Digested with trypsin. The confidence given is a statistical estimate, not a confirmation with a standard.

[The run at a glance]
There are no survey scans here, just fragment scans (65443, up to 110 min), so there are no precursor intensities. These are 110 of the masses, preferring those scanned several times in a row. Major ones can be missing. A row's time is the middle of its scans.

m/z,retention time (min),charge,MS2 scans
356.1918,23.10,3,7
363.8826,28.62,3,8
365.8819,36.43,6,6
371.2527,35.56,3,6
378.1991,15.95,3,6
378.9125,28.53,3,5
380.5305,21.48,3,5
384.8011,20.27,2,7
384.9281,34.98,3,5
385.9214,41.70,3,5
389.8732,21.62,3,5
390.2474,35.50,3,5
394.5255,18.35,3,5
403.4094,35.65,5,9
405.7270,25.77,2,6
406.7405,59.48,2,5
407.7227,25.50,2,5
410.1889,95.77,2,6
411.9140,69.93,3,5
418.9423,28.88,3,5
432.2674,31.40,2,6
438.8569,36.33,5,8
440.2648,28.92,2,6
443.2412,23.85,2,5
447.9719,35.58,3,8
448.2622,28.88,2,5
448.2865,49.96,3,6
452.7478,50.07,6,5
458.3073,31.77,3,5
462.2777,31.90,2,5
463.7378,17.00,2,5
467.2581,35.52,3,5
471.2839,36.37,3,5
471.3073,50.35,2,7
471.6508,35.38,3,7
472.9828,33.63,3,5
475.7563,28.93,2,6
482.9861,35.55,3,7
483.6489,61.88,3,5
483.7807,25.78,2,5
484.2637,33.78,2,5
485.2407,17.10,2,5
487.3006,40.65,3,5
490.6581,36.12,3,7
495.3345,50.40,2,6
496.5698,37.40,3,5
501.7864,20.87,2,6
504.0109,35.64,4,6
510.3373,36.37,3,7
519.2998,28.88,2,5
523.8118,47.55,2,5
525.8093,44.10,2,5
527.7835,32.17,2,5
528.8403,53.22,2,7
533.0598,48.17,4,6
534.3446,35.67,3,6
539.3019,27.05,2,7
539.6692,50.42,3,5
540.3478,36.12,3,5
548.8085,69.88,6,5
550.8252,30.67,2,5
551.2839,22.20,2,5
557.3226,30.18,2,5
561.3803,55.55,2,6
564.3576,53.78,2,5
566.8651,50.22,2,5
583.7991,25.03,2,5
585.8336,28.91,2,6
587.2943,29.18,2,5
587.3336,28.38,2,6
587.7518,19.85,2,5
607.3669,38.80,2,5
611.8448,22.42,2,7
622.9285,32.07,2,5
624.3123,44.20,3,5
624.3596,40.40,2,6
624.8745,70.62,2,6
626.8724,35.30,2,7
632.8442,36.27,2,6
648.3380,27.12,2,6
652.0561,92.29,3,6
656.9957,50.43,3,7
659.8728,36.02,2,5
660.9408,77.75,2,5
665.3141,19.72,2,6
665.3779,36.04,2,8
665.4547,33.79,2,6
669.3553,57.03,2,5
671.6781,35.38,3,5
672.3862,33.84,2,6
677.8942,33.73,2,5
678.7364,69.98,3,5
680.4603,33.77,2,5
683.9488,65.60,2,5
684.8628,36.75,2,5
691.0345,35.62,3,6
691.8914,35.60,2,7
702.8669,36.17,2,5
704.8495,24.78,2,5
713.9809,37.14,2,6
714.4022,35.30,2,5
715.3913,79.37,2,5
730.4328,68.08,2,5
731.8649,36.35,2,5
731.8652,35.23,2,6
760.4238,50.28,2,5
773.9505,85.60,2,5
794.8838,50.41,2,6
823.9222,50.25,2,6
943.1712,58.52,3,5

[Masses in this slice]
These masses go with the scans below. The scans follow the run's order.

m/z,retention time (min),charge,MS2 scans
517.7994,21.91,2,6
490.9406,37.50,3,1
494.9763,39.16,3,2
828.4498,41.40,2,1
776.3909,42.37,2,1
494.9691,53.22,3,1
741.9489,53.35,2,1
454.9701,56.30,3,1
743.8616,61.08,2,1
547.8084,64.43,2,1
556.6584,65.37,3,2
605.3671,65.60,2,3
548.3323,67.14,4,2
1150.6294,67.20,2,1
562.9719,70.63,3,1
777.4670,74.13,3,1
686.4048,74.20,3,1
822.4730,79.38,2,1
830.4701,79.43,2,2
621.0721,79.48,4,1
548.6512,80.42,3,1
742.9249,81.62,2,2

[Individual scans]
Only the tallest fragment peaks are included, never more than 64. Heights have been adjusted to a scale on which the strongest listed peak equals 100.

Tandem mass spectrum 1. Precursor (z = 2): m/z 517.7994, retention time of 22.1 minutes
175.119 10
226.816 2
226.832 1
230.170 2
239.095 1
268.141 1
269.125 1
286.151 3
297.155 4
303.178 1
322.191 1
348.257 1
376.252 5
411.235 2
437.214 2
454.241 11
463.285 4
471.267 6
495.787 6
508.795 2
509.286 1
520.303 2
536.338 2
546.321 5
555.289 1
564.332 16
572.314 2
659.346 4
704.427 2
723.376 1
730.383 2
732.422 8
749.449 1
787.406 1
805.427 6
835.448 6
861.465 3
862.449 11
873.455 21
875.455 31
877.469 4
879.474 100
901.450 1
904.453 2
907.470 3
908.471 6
Top candidate: (tmtpro)-ASTPAQR
Confidence: favoured
Assigned peaks:
y1 175.12
y2-NH3 286.15
int PAQ 297.16
y2 303.18
a1 348.26
b1 376.25
y4-NH3 454.24
b2 463.29
y4 471.27
p-H2O^2+ 508.80
p-NH3^2+ 509.29
a3 536.34
b3-H2O 546.32
y5-NH3 555.29
b3 564.33
y5 572.31
y6 659.35
a5 704.43
b5 732.42

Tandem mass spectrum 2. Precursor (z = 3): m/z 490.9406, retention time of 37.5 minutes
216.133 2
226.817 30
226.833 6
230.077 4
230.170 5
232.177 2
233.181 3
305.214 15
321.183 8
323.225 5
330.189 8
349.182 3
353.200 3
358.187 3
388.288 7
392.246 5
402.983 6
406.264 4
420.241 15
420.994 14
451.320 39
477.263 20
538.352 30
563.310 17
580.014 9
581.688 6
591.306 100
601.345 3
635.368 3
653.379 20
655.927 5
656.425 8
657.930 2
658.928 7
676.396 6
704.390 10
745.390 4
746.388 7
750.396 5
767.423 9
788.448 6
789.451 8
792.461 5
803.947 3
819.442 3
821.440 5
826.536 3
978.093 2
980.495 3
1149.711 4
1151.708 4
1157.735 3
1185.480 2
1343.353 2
Top candidate: (tmtpro)-DGNINDSK(tmtpro)
Confidence: secure
Assigned peaks:
int ND 230.08
cleaved tag 305.21
a1 392.25
b1 420.24
y1 451.32
b2 477.26
y2 538.35
a3 563.31
b3 591.31
y3-H2O 635.37
y3 653.38
a4 676.40
b4 704.39
y4-NH3 750.40
y4 767.42

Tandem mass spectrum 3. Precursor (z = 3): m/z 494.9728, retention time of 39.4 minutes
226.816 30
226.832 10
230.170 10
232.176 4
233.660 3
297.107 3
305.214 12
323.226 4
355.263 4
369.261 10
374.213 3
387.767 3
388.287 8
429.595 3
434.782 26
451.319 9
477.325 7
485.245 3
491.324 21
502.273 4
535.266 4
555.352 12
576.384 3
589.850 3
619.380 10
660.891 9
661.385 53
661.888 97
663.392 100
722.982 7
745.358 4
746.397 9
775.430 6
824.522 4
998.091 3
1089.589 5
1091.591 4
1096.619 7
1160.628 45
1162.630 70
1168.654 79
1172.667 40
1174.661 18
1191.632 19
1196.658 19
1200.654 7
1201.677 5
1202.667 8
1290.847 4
Top candidate: (tmtpro)-K(tmtpro)MIQQAR
Confidence: probable
Assigned peaks:
cleaved tag 305.21
b1^2+ 369.26
y3 374.21
b2^2+ 434.78
y4-NH3 485.25
b3^2+ 491.32
y4 502.27
b4^2+ 555.35
b5^2+ 619.38
y6 746.40

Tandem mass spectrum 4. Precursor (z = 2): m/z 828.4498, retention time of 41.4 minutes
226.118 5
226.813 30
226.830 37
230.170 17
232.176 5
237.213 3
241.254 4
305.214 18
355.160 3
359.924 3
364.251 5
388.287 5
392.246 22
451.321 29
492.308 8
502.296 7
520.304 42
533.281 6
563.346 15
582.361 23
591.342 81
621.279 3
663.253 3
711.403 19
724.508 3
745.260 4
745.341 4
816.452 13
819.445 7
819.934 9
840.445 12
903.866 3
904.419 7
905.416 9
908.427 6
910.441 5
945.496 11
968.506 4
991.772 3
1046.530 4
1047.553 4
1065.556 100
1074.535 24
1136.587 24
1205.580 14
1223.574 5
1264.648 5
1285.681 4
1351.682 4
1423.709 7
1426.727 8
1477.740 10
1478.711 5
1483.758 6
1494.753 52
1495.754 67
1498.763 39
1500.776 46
Top candidate: (tmtpro)-SQAPQEEMK(tmtpro)
Confidence: secure
Assigned peaks:
int PQ 226.12
cleaved tag 305.21
int PQE 355.16
a1 364.25
b1 392.25
y1 451.32
a2 492.31
b2-H2O 502.30
b2 520.30
y6^2+ 533.28
a3 563.35
y2 582.36
b3 591.34
y3 711.40
b5 816.45
p-H2O^2+ 819.45
p-NH3^2+ 819.93
y4 840.45
b6 945.50
y5 968.51
y6-H2O 1047.55
y6 1065.56
b7 1074.54
y7 1136.59
b8 1205.58
y8 1264.65

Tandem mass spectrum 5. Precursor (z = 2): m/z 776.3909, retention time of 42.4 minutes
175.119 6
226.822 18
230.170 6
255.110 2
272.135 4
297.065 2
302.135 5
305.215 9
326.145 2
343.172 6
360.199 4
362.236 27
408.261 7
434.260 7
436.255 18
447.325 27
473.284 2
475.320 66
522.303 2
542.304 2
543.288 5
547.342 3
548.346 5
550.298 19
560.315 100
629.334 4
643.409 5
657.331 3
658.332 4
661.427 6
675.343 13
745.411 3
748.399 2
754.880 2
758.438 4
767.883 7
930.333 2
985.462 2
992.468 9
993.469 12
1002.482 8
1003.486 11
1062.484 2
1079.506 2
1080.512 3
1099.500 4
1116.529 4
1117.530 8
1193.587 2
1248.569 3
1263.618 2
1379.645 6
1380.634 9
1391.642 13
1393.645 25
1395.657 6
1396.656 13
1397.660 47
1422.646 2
Top candidate: (tmtpro)-MNPETN(deam)SIANR
Confidence: secure
Assigned peaks:
y1 175.12
y2-NH3 272.14
cleaved tag 305.22
y3-NH3 343.17
y3 360.20
a1 408.26
b1 436.26
y4 473.28
a2 522.30
y5-H2O 542.30
y5-NH3 543.29
b2 550.30
y5 560.32
y6-H2O 657.33
y6 675.34
p-NH3^2+ 767.88
y9-NH3 985.46
b6 992.47
y9 1002.48
b7-NH3 1062.48
b7 1079.51
b7 isotope 1080.51
y10-NH3 1099.50
y10 1116.53
b9 1263.62

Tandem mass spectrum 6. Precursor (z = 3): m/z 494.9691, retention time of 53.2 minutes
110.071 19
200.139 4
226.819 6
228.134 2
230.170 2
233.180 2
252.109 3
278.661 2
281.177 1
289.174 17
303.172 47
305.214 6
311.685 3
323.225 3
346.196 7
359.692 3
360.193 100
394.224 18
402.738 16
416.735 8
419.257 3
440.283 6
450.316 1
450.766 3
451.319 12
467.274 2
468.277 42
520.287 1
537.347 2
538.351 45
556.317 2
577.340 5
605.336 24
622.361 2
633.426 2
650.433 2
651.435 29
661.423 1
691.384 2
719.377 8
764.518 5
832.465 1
Top candidate: (tmtpro)-YHNILSK(tmtpro)
Confidence: secure
Assigned peaks:
imm(H) 110.07
int NI-CO 200.14
int NI 228.13
int HN 252.11
b2^2+ 303.17
cleaved tag 305.21
b3^2+ 360.19
b4^2+ 416.74
a1 440.28
y1 451.32
b1 468.28
y2 538.35
a2 577.34
b2 605.34
y3-H2O 633.43
y3 651.44
a3 691.38
b3 719.38
y4 764.52
b4 832.47

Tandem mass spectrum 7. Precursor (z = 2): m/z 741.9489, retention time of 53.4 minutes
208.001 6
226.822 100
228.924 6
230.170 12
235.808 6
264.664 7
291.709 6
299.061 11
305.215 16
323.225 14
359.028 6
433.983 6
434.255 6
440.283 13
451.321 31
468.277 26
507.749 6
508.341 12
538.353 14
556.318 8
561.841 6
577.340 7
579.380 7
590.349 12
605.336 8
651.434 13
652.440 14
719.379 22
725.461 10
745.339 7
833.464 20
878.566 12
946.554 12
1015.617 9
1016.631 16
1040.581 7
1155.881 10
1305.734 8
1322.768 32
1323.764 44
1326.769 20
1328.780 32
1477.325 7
Same neutral mass as scan 6, in a different charge state and at about the same time. The peaks in common include that scan's b1, b2, b3, y1, y2 and y3.
Top candidate: (tmtpro)-YHNILSK(tmtpro)
Confidence: secure
Assigned peaks:
cleaved tag 305.22
a1 440.28
y1 451.32
b1 468.28
y2 538.35
a2 577.34
b2 605.34
y3 651.43
b3 719.38
y5 878.57
y6 1015.62

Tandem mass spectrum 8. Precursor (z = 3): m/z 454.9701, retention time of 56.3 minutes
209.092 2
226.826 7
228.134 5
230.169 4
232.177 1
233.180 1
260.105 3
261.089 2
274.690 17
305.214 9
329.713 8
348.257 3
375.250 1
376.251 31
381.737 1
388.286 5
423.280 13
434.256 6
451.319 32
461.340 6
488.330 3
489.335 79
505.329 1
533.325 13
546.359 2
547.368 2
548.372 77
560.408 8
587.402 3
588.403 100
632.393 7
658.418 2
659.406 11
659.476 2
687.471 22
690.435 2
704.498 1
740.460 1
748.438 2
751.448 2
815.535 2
Top candidate: (tmtpro)-AIVVQPK(tmtpro)
Confidence: probable
Other possibilities: (tmtpro)-ALVVQPK(tmtpro) (outside chance)
Mass alone cannot separate the I and L versions.
Assigned peaks under the best match:
int VQ 228.13
y2^2+ 274.69
cleaved tag 305.21
a1 348.26
b1 376.25
y1 451.32
a2 461.34
b2 489.34
y2 548.37
a3 560.41
b3 588.40
y3-H2O 658.42
y3-NH3 659.41
a4 659.48
b4 687.47
b5 815.54

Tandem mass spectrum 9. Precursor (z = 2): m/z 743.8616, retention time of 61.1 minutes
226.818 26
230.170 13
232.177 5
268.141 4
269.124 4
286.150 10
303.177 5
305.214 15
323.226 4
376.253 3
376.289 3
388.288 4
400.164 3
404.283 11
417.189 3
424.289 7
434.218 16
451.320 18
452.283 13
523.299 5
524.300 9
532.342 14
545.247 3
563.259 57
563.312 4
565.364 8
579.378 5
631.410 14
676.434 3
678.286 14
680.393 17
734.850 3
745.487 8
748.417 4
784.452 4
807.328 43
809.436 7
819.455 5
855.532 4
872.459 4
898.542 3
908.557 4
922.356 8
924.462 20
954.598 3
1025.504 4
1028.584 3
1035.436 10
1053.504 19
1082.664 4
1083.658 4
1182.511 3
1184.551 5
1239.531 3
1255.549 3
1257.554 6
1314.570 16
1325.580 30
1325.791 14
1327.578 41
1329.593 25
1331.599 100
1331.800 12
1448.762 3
Top candidate: (tmtpro)-FLDEDEMQR
Confidence: secure
Assigned peaks:
y2-NH3 286.15
y2 303.18
cleaved tag 305.21
y3-NH3 417.19
a1 424.29
y3 434.22
b1 452.28
y4-H2O 545.25
y4 563.26
b2 565.36
y5 678.29
b3 680.39
p-H2O^2+ 734.85
y6 807.33
b4 809.44
y7 922.36
b5 924.46
a6 1025.50
y8 1035.44
b6 1053.50
b7 1184.55

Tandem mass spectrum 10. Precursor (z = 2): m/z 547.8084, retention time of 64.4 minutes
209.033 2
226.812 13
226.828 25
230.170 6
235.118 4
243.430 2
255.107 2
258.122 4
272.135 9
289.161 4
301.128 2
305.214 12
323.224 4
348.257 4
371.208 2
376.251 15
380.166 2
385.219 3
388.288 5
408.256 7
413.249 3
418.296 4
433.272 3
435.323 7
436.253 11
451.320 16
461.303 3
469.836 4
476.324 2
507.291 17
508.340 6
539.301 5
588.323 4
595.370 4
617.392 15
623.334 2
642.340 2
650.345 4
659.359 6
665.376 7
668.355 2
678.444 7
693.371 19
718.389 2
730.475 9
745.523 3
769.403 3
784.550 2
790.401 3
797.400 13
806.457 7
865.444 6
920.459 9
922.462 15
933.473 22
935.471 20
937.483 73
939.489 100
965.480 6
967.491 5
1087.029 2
Top candidate: (tmtpro)-MALWGGR
Confidence: uncertain
Other possibilities: (tmtpro)-MAWLGGR (outside chance)
The order of two neighbouring residues is in doubt.
Assigned peaks under the best match:
y3-NH3 272.14
y3 289.16
cleaved tag 305.21
a1 408.26
b1 436.25
b2 507.29
y5 588.32
y6-NH3 642.34
y6 659.36
b4 806.46

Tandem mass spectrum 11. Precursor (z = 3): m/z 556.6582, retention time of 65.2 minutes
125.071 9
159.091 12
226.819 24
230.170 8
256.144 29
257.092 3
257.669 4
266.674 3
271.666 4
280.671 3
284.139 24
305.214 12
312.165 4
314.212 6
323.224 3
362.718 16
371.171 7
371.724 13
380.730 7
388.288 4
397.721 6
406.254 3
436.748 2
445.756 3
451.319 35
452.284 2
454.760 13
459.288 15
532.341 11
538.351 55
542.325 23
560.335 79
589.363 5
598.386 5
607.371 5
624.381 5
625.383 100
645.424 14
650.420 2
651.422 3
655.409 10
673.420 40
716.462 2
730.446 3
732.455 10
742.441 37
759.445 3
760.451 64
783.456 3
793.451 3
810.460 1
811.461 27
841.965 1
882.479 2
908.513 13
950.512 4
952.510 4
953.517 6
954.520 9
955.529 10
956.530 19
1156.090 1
Top candidate: (tmtpro)-PGTISPWSSK(tmtpro)
Confidence: secure
Assigned peaks:
imm(W) 159.09
int PW-CO 256.14
int PW 284.14
cleaved tag 305.21
int SPW 371.17
y4-NH3^2+ 397.72
y5-H2O^2+ 445.76
y1 451.32
y5^2+ 454.76
b2 459.29
a3 532.34
y2 538.35
b3-H2O 542.33
b3 560.34
y3-H2O 607.37
y3 625.38
a4 645.42
b4-H2O 655.41
b4 673.42
a5 732.46
b5-H2O 742.44
b5 760.45
y4-H2O 793.45
y4 811.46
y5 908.51

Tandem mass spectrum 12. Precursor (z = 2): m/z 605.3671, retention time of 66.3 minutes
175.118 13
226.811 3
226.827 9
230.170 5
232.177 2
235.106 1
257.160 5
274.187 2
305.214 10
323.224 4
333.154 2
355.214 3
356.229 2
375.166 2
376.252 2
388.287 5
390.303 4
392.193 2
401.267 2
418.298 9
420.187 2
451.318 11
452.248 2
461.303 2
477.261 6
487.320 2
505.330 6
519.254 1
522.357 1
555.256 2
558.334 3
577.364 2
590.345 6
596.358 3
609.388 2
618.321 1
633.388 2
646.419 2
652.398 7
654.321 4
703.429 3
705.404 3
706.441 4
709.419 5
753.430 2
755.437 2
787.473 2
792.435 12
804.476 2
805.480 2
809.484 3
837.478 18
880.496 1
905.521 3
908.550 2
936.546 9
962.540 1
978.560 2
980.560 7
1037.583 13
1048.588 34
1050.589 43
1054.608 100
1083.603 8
Top candidate: (tmtpro)-LSFGQVVR
Confidence: secure
Assigned peaks:
y1 175.12
y2-NH3 257.16
y2 274.19
cleaved tag 305.21
int FGQ 333.15
y3-NH3 356.23
a1 390.30
b1 418.30
int SFGQ 420.19
b2-H2O 487.32
b2 505.33
y5 558.33
p-H2O^2+ 596.36
b3 652.40
y6 705.40
b4 709.42
y7 792.44
a5 809.48
b5 837.48
a6 908.55
b6 936.55
Likely interfering peptide: (tmtpro)-GDILTPYNVK(tmtpro)PSAK(tmtpro), charge 4, m/z 604.62; its peaks: y1 451.32, b2 477.26, y2 522.36, b3 590.35, y3 609.39, b4 703.43, y4 706.44, b5 804.48

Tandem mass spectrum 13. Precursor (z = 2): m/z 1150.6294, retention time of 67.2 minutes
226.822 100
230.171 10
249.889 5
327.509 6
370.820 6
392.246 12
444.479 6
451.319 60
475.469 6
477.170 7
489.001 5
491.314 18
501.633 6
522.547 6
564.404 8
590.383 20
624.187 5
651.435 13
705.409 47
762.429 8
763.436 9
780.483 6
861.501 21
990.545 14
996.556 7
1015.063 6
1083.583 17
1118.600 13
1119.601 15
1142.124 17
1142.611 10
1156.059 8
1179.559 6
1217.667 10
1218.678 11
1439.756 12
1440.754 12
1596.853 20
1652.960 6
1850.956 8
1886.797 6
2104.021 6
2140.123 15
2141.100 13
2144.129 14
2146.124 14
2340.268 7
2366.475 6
Top candidate: (tmtpro)-SVVDGVEQVSSEESIK(tmtpro)
Confidence: secure
Assigned peaks:
b1 392.25
y1 451.32
b2 491.31
y2 564.40
b3 590.38
y3 651.44
b4 705.41
b5 762.43
y4 780.48
b6 861.50
b7 990.55
y6 996.56
y7 1083.58
b8 1118.60
b8 isotope 1119.60
b9 1217.67
b9 isotope 1218.68
y10 1439.76
y10 isotope 1440.75

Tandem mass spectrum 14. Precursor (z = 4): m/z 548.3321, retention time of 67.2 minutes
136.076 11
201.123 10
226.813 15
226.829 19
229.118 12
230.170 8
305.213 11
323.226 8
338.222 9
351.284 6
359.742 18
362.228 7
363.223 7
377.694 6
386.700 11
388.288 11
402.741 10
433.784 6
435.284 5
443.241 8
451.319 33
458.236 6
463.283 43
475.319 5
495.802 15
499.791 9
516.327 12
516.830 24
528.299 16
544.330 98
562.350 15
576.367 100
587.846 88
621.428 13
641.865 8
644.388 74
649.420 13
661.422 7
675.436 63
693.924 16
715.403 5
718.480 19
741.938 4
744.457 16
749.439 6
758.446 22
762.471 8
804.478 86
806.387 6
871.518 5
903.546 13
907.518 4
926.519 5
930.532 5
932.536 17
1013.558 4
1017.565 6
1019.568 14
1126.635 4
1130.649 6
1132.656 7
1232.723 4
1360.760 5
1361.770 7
Top candidate: (tmtpro)-SAIVEVLSPGQRPTK(tmtpro)
Confidence: secure
Assigned peaks:
int LS 201.12
int VE 229.12
cleaved tag 305.21
y7^3+ 363.22
a2 435.28
y1 451.32
b2 463.28
y6^2+ 495.80
y7^2+ 544.33
b3 576.37
y8^2+ 587.85
y9^2+ 644.39
y3 649.42
b4 675.44
y10^2+ 693.92
y11-H2O^2+ 749.44
y11^2+ 758.45
b5 804.48
b6 903.55

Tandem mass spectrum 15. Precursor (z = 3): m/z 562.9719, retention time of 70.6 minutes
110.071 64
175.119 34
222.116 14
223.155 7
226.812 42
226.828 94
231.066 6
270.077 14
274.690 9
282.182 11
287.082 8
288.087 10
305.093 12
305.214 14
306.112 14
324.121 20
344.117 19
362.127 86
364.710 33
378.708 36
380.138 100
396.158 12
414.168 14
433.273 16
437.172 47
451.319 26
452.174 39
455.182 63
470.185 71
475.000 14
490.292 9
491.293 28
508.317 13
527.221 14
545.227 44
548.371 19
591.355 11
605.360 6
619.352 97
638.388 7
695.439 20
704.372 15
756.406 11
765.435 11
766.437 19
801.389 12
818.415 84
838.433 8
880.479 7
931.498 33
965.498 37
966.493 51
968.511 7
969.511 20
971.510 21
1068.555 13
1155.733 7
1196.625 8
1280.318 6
Top candidate: (tmtpro)-WQHINTWLER
Confidence: secure
Assigned peaks:
imm(H) 110.07
y1 175.12
cleaved tag 305.21
b3^2+ 378.71
b1 491.29
a2 591.36
b2 619.35
y5 704.37
b3 756.41
y6-NH3 801.39
y6 818.42
y7 931.50
y8 1068.56
y9 1196.63

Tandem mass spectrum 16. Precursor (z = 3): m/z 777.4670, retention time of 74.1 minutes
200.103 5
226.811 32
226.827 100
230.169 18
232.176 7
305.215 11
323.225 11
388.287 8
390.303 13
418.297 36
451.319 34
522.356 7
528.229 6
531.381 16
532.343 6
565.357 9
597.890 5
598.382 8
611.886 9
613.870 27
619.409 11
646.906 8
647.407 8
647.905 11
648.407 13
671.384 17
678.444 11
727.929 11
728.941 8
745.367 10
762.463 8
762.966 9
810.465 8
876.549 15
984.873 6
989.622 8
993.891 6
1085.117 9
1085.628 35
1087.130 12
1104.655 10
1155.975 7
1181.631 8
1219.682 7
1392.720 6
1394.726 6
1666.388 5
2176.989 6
Top candidate: (tmtpro)-LNK(tmtpro)FN(deam)DLPTLNK(tmtpro)
Confidence: secure
Assigned peaks:
cleaved tag 305.22
a1 390.30
b1 418.30
y1 451.32
b2 532.34
y2 565.36
b5^2+ 613.87
b6^2+ 671.38
y3 678.44
b7^2+ 727.93
y4-NH3 762.46
y5 876.55
y6 989.62
y7 1104.66
y8 1219.68

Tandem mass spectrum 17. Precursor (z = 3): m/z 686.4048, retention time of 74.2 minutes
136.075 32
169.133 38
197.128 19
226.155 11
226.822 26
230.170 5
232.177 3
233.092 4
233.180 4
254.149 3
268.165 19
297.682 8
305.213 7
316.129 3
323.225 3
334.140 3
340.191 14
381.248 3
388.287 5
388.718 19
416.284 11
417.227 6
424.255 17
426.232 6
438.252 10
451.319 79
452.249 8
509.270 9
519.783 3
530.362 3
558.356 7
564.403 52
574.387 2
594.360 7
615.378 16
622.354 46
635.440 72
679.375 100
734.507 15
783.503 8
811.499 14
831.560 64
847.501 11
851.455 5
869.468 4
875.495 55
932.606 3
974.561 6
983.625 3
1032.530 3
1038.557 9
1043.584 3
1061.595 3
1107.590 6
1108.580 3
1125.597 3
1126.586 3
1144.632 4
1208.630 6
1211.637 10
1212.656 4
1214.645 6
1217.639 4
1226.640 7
Top candidate: (tmtpro)-M(ox)GLGPVYSTPVALK(tmtpro)
Confidence: secure
Assigned peaks:
imm(Y) 136.08
int PV-CO 169.13
int PV 197.13
int GPV 254.15
int LGP 268.17
cleaved tag 305.21
int PVAL 381.25
y5^2+ 416.28
a1 424.26
y1 451.32
b1 452.25
b2 509.27
b3-CH4SO 558.36
y2 564.40
a3 594.36
b4-CH4SO 615.38
b3 622.35
y3 635.44
b4 679.38
y4 734.51
b6-CH4SO 811.50
y5 831.56
a6 847.50
b6 875.50
y6 932.61
b7-CH4SO 974.56
b7 1038.56
b8-CH4SO 1061.60
b8-H2O 1107.59
b8 1125.60
b9-H2O 1208.63
b9 1226.64

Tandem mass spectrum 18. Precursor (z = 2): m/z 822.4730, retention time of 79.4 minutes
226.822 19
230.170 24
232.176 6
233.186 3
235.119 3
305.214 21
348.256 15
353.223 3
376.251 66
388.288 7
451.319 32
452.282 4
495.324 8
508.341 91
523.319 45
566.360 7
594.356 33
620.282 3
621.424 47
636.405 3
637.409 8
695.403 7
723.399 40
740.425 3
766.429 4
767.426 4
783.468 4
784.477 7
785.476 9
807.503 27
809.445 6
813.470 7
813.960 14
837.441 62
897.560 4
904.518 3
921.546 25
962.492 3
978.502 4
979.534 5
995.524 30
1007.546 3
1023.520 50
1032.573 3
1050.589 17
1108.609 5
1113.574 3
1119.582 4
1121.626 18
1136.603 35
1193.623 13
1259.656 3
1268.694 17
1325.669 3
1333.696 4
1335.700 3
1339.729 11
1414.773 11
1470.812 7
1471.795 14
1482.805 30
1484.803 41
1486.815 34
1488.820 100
Top candidate: (tmtpro)-AFAENWLGK(tmtpro)
Confidence: secure
Assigned peaks:
cleaved tag 305.21
a1 348.26
b1 376.25
y1 451.32
a2 495.32
y2 508.34
b2 523.32
a3 566.36
b3 594.36
y3 621.42
a4 695.40
b4 723.40
y4 807.50
a5 809.45
p-H2O^2+ 813.47
p-NH3^2+ 813.96
b5 837.44
y5-NH3 904.52
y5 921.55
a6 995.52
b6 1023.52
y6-H2O 1032.57
y6 1050.59
a7 1108.61
b7-NH3 1119.58
y7 1121.63
b7 1136.60
b8 1193.62
y8 1268.69

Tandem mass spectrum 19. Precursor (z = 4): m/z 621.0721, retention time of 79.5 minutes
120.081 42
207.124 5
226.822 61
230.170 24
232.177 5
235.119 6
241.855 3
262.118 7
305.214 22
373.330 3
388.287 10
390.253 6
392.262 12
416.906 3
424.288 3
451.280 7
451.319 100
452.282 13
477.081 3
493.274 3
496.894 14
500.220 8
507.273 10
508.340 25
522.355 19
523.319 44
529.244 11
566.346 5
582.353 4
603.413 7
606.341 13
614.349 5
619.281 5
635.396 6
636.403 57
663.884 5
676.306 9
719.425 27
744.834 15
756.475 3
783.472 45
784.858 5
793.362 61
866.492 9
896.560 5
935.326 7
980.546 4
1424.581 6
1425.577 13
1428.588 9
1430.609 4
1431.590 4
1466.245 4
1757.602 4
Top candidate: (tmtpro)-FAIFIPHNDNGYDEAK(tmtpro) and a sodium ion in place of a proton (+21.982 Da), position not fixed by the fragments
Confidence: probable
Assigned peaks:
imm(F) 120.08
int PH-CO 207.12
int PH 235.12
cleaved tag 305.21
a1 424.29
y1 451.32
b1 452.28
y10^3+ 496.89
y2 522.36
b2 523.32
y11^3+ 529.24
b8-NH3^2+ 614.35
y8^2+ 619.28
b3 636.40
y9^2+ 676.31
y10^2+ 744.83
b4 783.47
y11^2+ 793.36
b5 896.56

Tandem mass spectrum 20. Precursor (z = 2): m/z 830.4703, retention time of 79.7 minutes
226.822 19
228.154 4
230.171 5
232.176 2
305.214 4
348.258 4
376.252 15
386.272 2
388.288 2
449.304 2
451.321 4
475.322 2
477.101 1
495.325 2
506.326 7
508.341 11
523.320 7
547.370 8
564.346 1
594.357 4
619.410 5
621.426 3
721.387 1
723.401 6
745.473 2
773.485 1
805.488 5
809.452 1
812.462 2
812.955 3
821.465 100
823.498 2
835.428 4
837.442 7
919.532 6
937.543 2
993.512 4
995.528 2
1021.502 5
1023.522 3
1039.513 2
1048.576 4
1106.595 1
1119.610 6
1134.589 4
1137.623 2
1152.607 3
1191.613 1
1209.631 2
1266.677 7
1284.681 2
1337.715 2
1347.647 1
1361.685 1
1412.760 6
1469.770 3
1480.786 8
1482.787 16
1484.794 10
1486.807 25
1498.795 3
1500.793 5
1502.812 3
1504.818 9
Relative to scan 18, the neutral mass is about 15.99 Da heavier. Recurring here: that scan's b1, b2, b3, b4, b5, y1, y2 and y3. Moved by the same mass: that scan's b6 to 1039.51, b7 to 1152.61, b8 to 1209.63, y4 to 823.50, y5 to 937.54.
Top candidate: (tmtpro)-AFAENW(ox)LGK(tmtpro)
Confidence: probable
Assigned peaks:
cleaved tag 305.21
a1 348.26
b1 376.25
y1 451.32
a2 495.33
y2 508.34
b2 523.32
b3 594.36
y3 621.43
b4 723.40
y4-H2O 805.49
a5 809.45
p-H2O^2+ 821.47
y4 823.50
b5 837.44
y5 937.54
b6-H2O 1021.50
b6 1039.51
y6-H2O 1048.58
y7-H2O 1119.61
b7-H2O 1134.59
y7 1137.62
b7 1152.61
b8-H2O 1191.61
b8 1209.63
y8-H2O 1266.68
y8 1284.68

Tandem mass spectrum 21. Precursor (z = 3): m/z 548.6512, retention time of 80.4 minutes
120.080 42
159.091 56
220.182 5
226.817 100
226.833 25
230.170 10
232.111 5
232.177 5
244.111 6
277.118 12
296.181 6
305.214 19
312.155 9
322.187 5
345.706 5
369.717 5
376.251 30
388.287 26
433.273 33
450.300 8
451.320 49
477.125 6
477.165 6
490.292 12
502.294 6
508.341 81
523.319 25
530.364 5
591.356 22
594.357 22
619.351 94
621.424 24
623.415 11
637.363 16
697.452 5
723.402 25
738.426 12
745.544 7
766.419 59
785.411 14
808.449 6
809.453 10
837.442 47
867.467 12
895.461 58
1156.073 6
Same neutral mass as scan 18, at another charge. The peaks in common include that scan's b1, b2, b3, b4, b5, y1, y2 and y3.
Top candidate: (tmtpro)-AFAENWLGK(tmtpro)
Confidence: secure
Assigned peaks:
imm(F) 120.08
imm(W) 159.09
cleaved tag 305.21
b1 376.25
y1 451.32
y2 508.34
b2 523.32
b3 594.36
y3 621.42
b4 723.40
b5 837.44

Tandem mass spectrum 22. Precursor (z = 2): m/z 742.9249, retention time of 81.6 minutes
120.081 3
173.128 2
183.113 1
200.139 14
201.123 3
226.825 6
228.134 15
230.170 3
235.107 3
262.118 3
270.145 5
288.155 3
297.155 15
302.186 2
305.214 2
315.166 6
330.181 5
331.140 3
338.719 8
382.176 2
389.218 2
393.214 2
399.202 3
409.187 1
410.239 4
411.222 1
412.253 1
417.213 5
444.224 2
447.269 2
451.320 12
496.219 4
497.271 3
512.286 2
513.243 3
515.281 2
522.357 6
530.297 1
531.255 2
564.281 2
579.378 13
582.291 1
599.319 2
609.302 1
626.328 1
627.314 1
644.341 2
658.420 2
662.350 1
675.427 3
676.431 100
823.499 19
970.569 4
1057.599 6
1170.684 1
Top candidate: NISLSFFPGAK(tmtpro)
Confidence: secure
Assigned peaks:
imm(F) 120.08
int IS-CO 173.13
int IS-H2O 183.11
a2 200.14
int IS 201.12
b2 228.13
int SF 235.11
int SLS-H2O 270.15
int SLS 288.16
b3-H2O 297.16
cleaved tag 305.21
b3 315.17
int SFF 382.18
b4-H2O 410.24
b4-NH3 411.22
y5^2+ 412.25
y1 451.32
b5-H2O 497.27
b5 515.28
y2 522.36
y3 579.38
b6-H2O 644.34
y4-H2O 658.42
b6 662.35
y4 676.43
y5 823.50
y6 970.57
y7 1057.60
y8 1170.68

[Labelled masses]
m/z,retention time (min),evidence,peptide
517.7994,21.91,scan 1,(tmtpro)-ASTPAQR (uncertain)
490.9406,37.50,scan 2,(tmtpro)-DGNINDSK(tmtpro)
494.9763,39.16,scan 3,(tmtpro)-K(tmtpro)MIQQAR
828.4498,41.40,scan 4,(tmtpro)-SQAPQEEMK(tmtpro)
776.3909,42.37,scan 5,(tmtpro)-MNPETN(deam)SIANR
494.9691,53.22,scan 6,(tmtpro)-YHNILSK(tmtpro)
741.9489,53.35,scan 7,(tmtpro)-YHNILSK(tmtpro)
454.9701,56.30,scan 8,(tmtpro)-AIVVQPK(tmtpro)
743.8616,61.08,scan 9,(tmtpro)-FLDEDEMQR
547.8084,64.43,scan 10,(tmtpro)-MALWGGR (uncertain)
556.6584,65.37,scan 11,(tmtpro)-PGTISPWSSK(tmtpro)
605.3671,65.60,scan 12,(tmtpro)-LSFGQVVR
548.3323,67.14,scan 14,(tmtpro)-SAIVEVLSPGQRPTK(tmtpro)
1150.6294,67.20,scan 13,(tmtpro)-SVVDGVEQVSSEESIK(tmtpro)
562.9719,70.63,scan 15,(tmtpro)-WQHINTWLER
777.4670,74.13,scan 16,(tmtpro)-LNK(tmtpro)FN(deam)DLPTLNK(tmtpro)
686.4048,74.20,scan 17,(tmtpro)-M(ox)GLGPVYSTPVALK(tmtpro)
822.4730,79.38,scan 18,(tmtpro)-AFAENWLGK(tmtpro)
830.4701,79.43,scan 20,(tmtpro)-AFAENW(ox)LGK(tmtpro)
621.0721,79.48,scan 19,(tmtpro)-FAIFIPHNDNGYDEAK(tmtpro) with a sodium ion in place of a proton (+21.982 Da); the site is not settled
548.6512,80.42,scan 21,(tmtpro)-AFAENWLGK(tmtpro)
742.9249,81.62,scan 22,NISLSFFPGAK(tmtpro)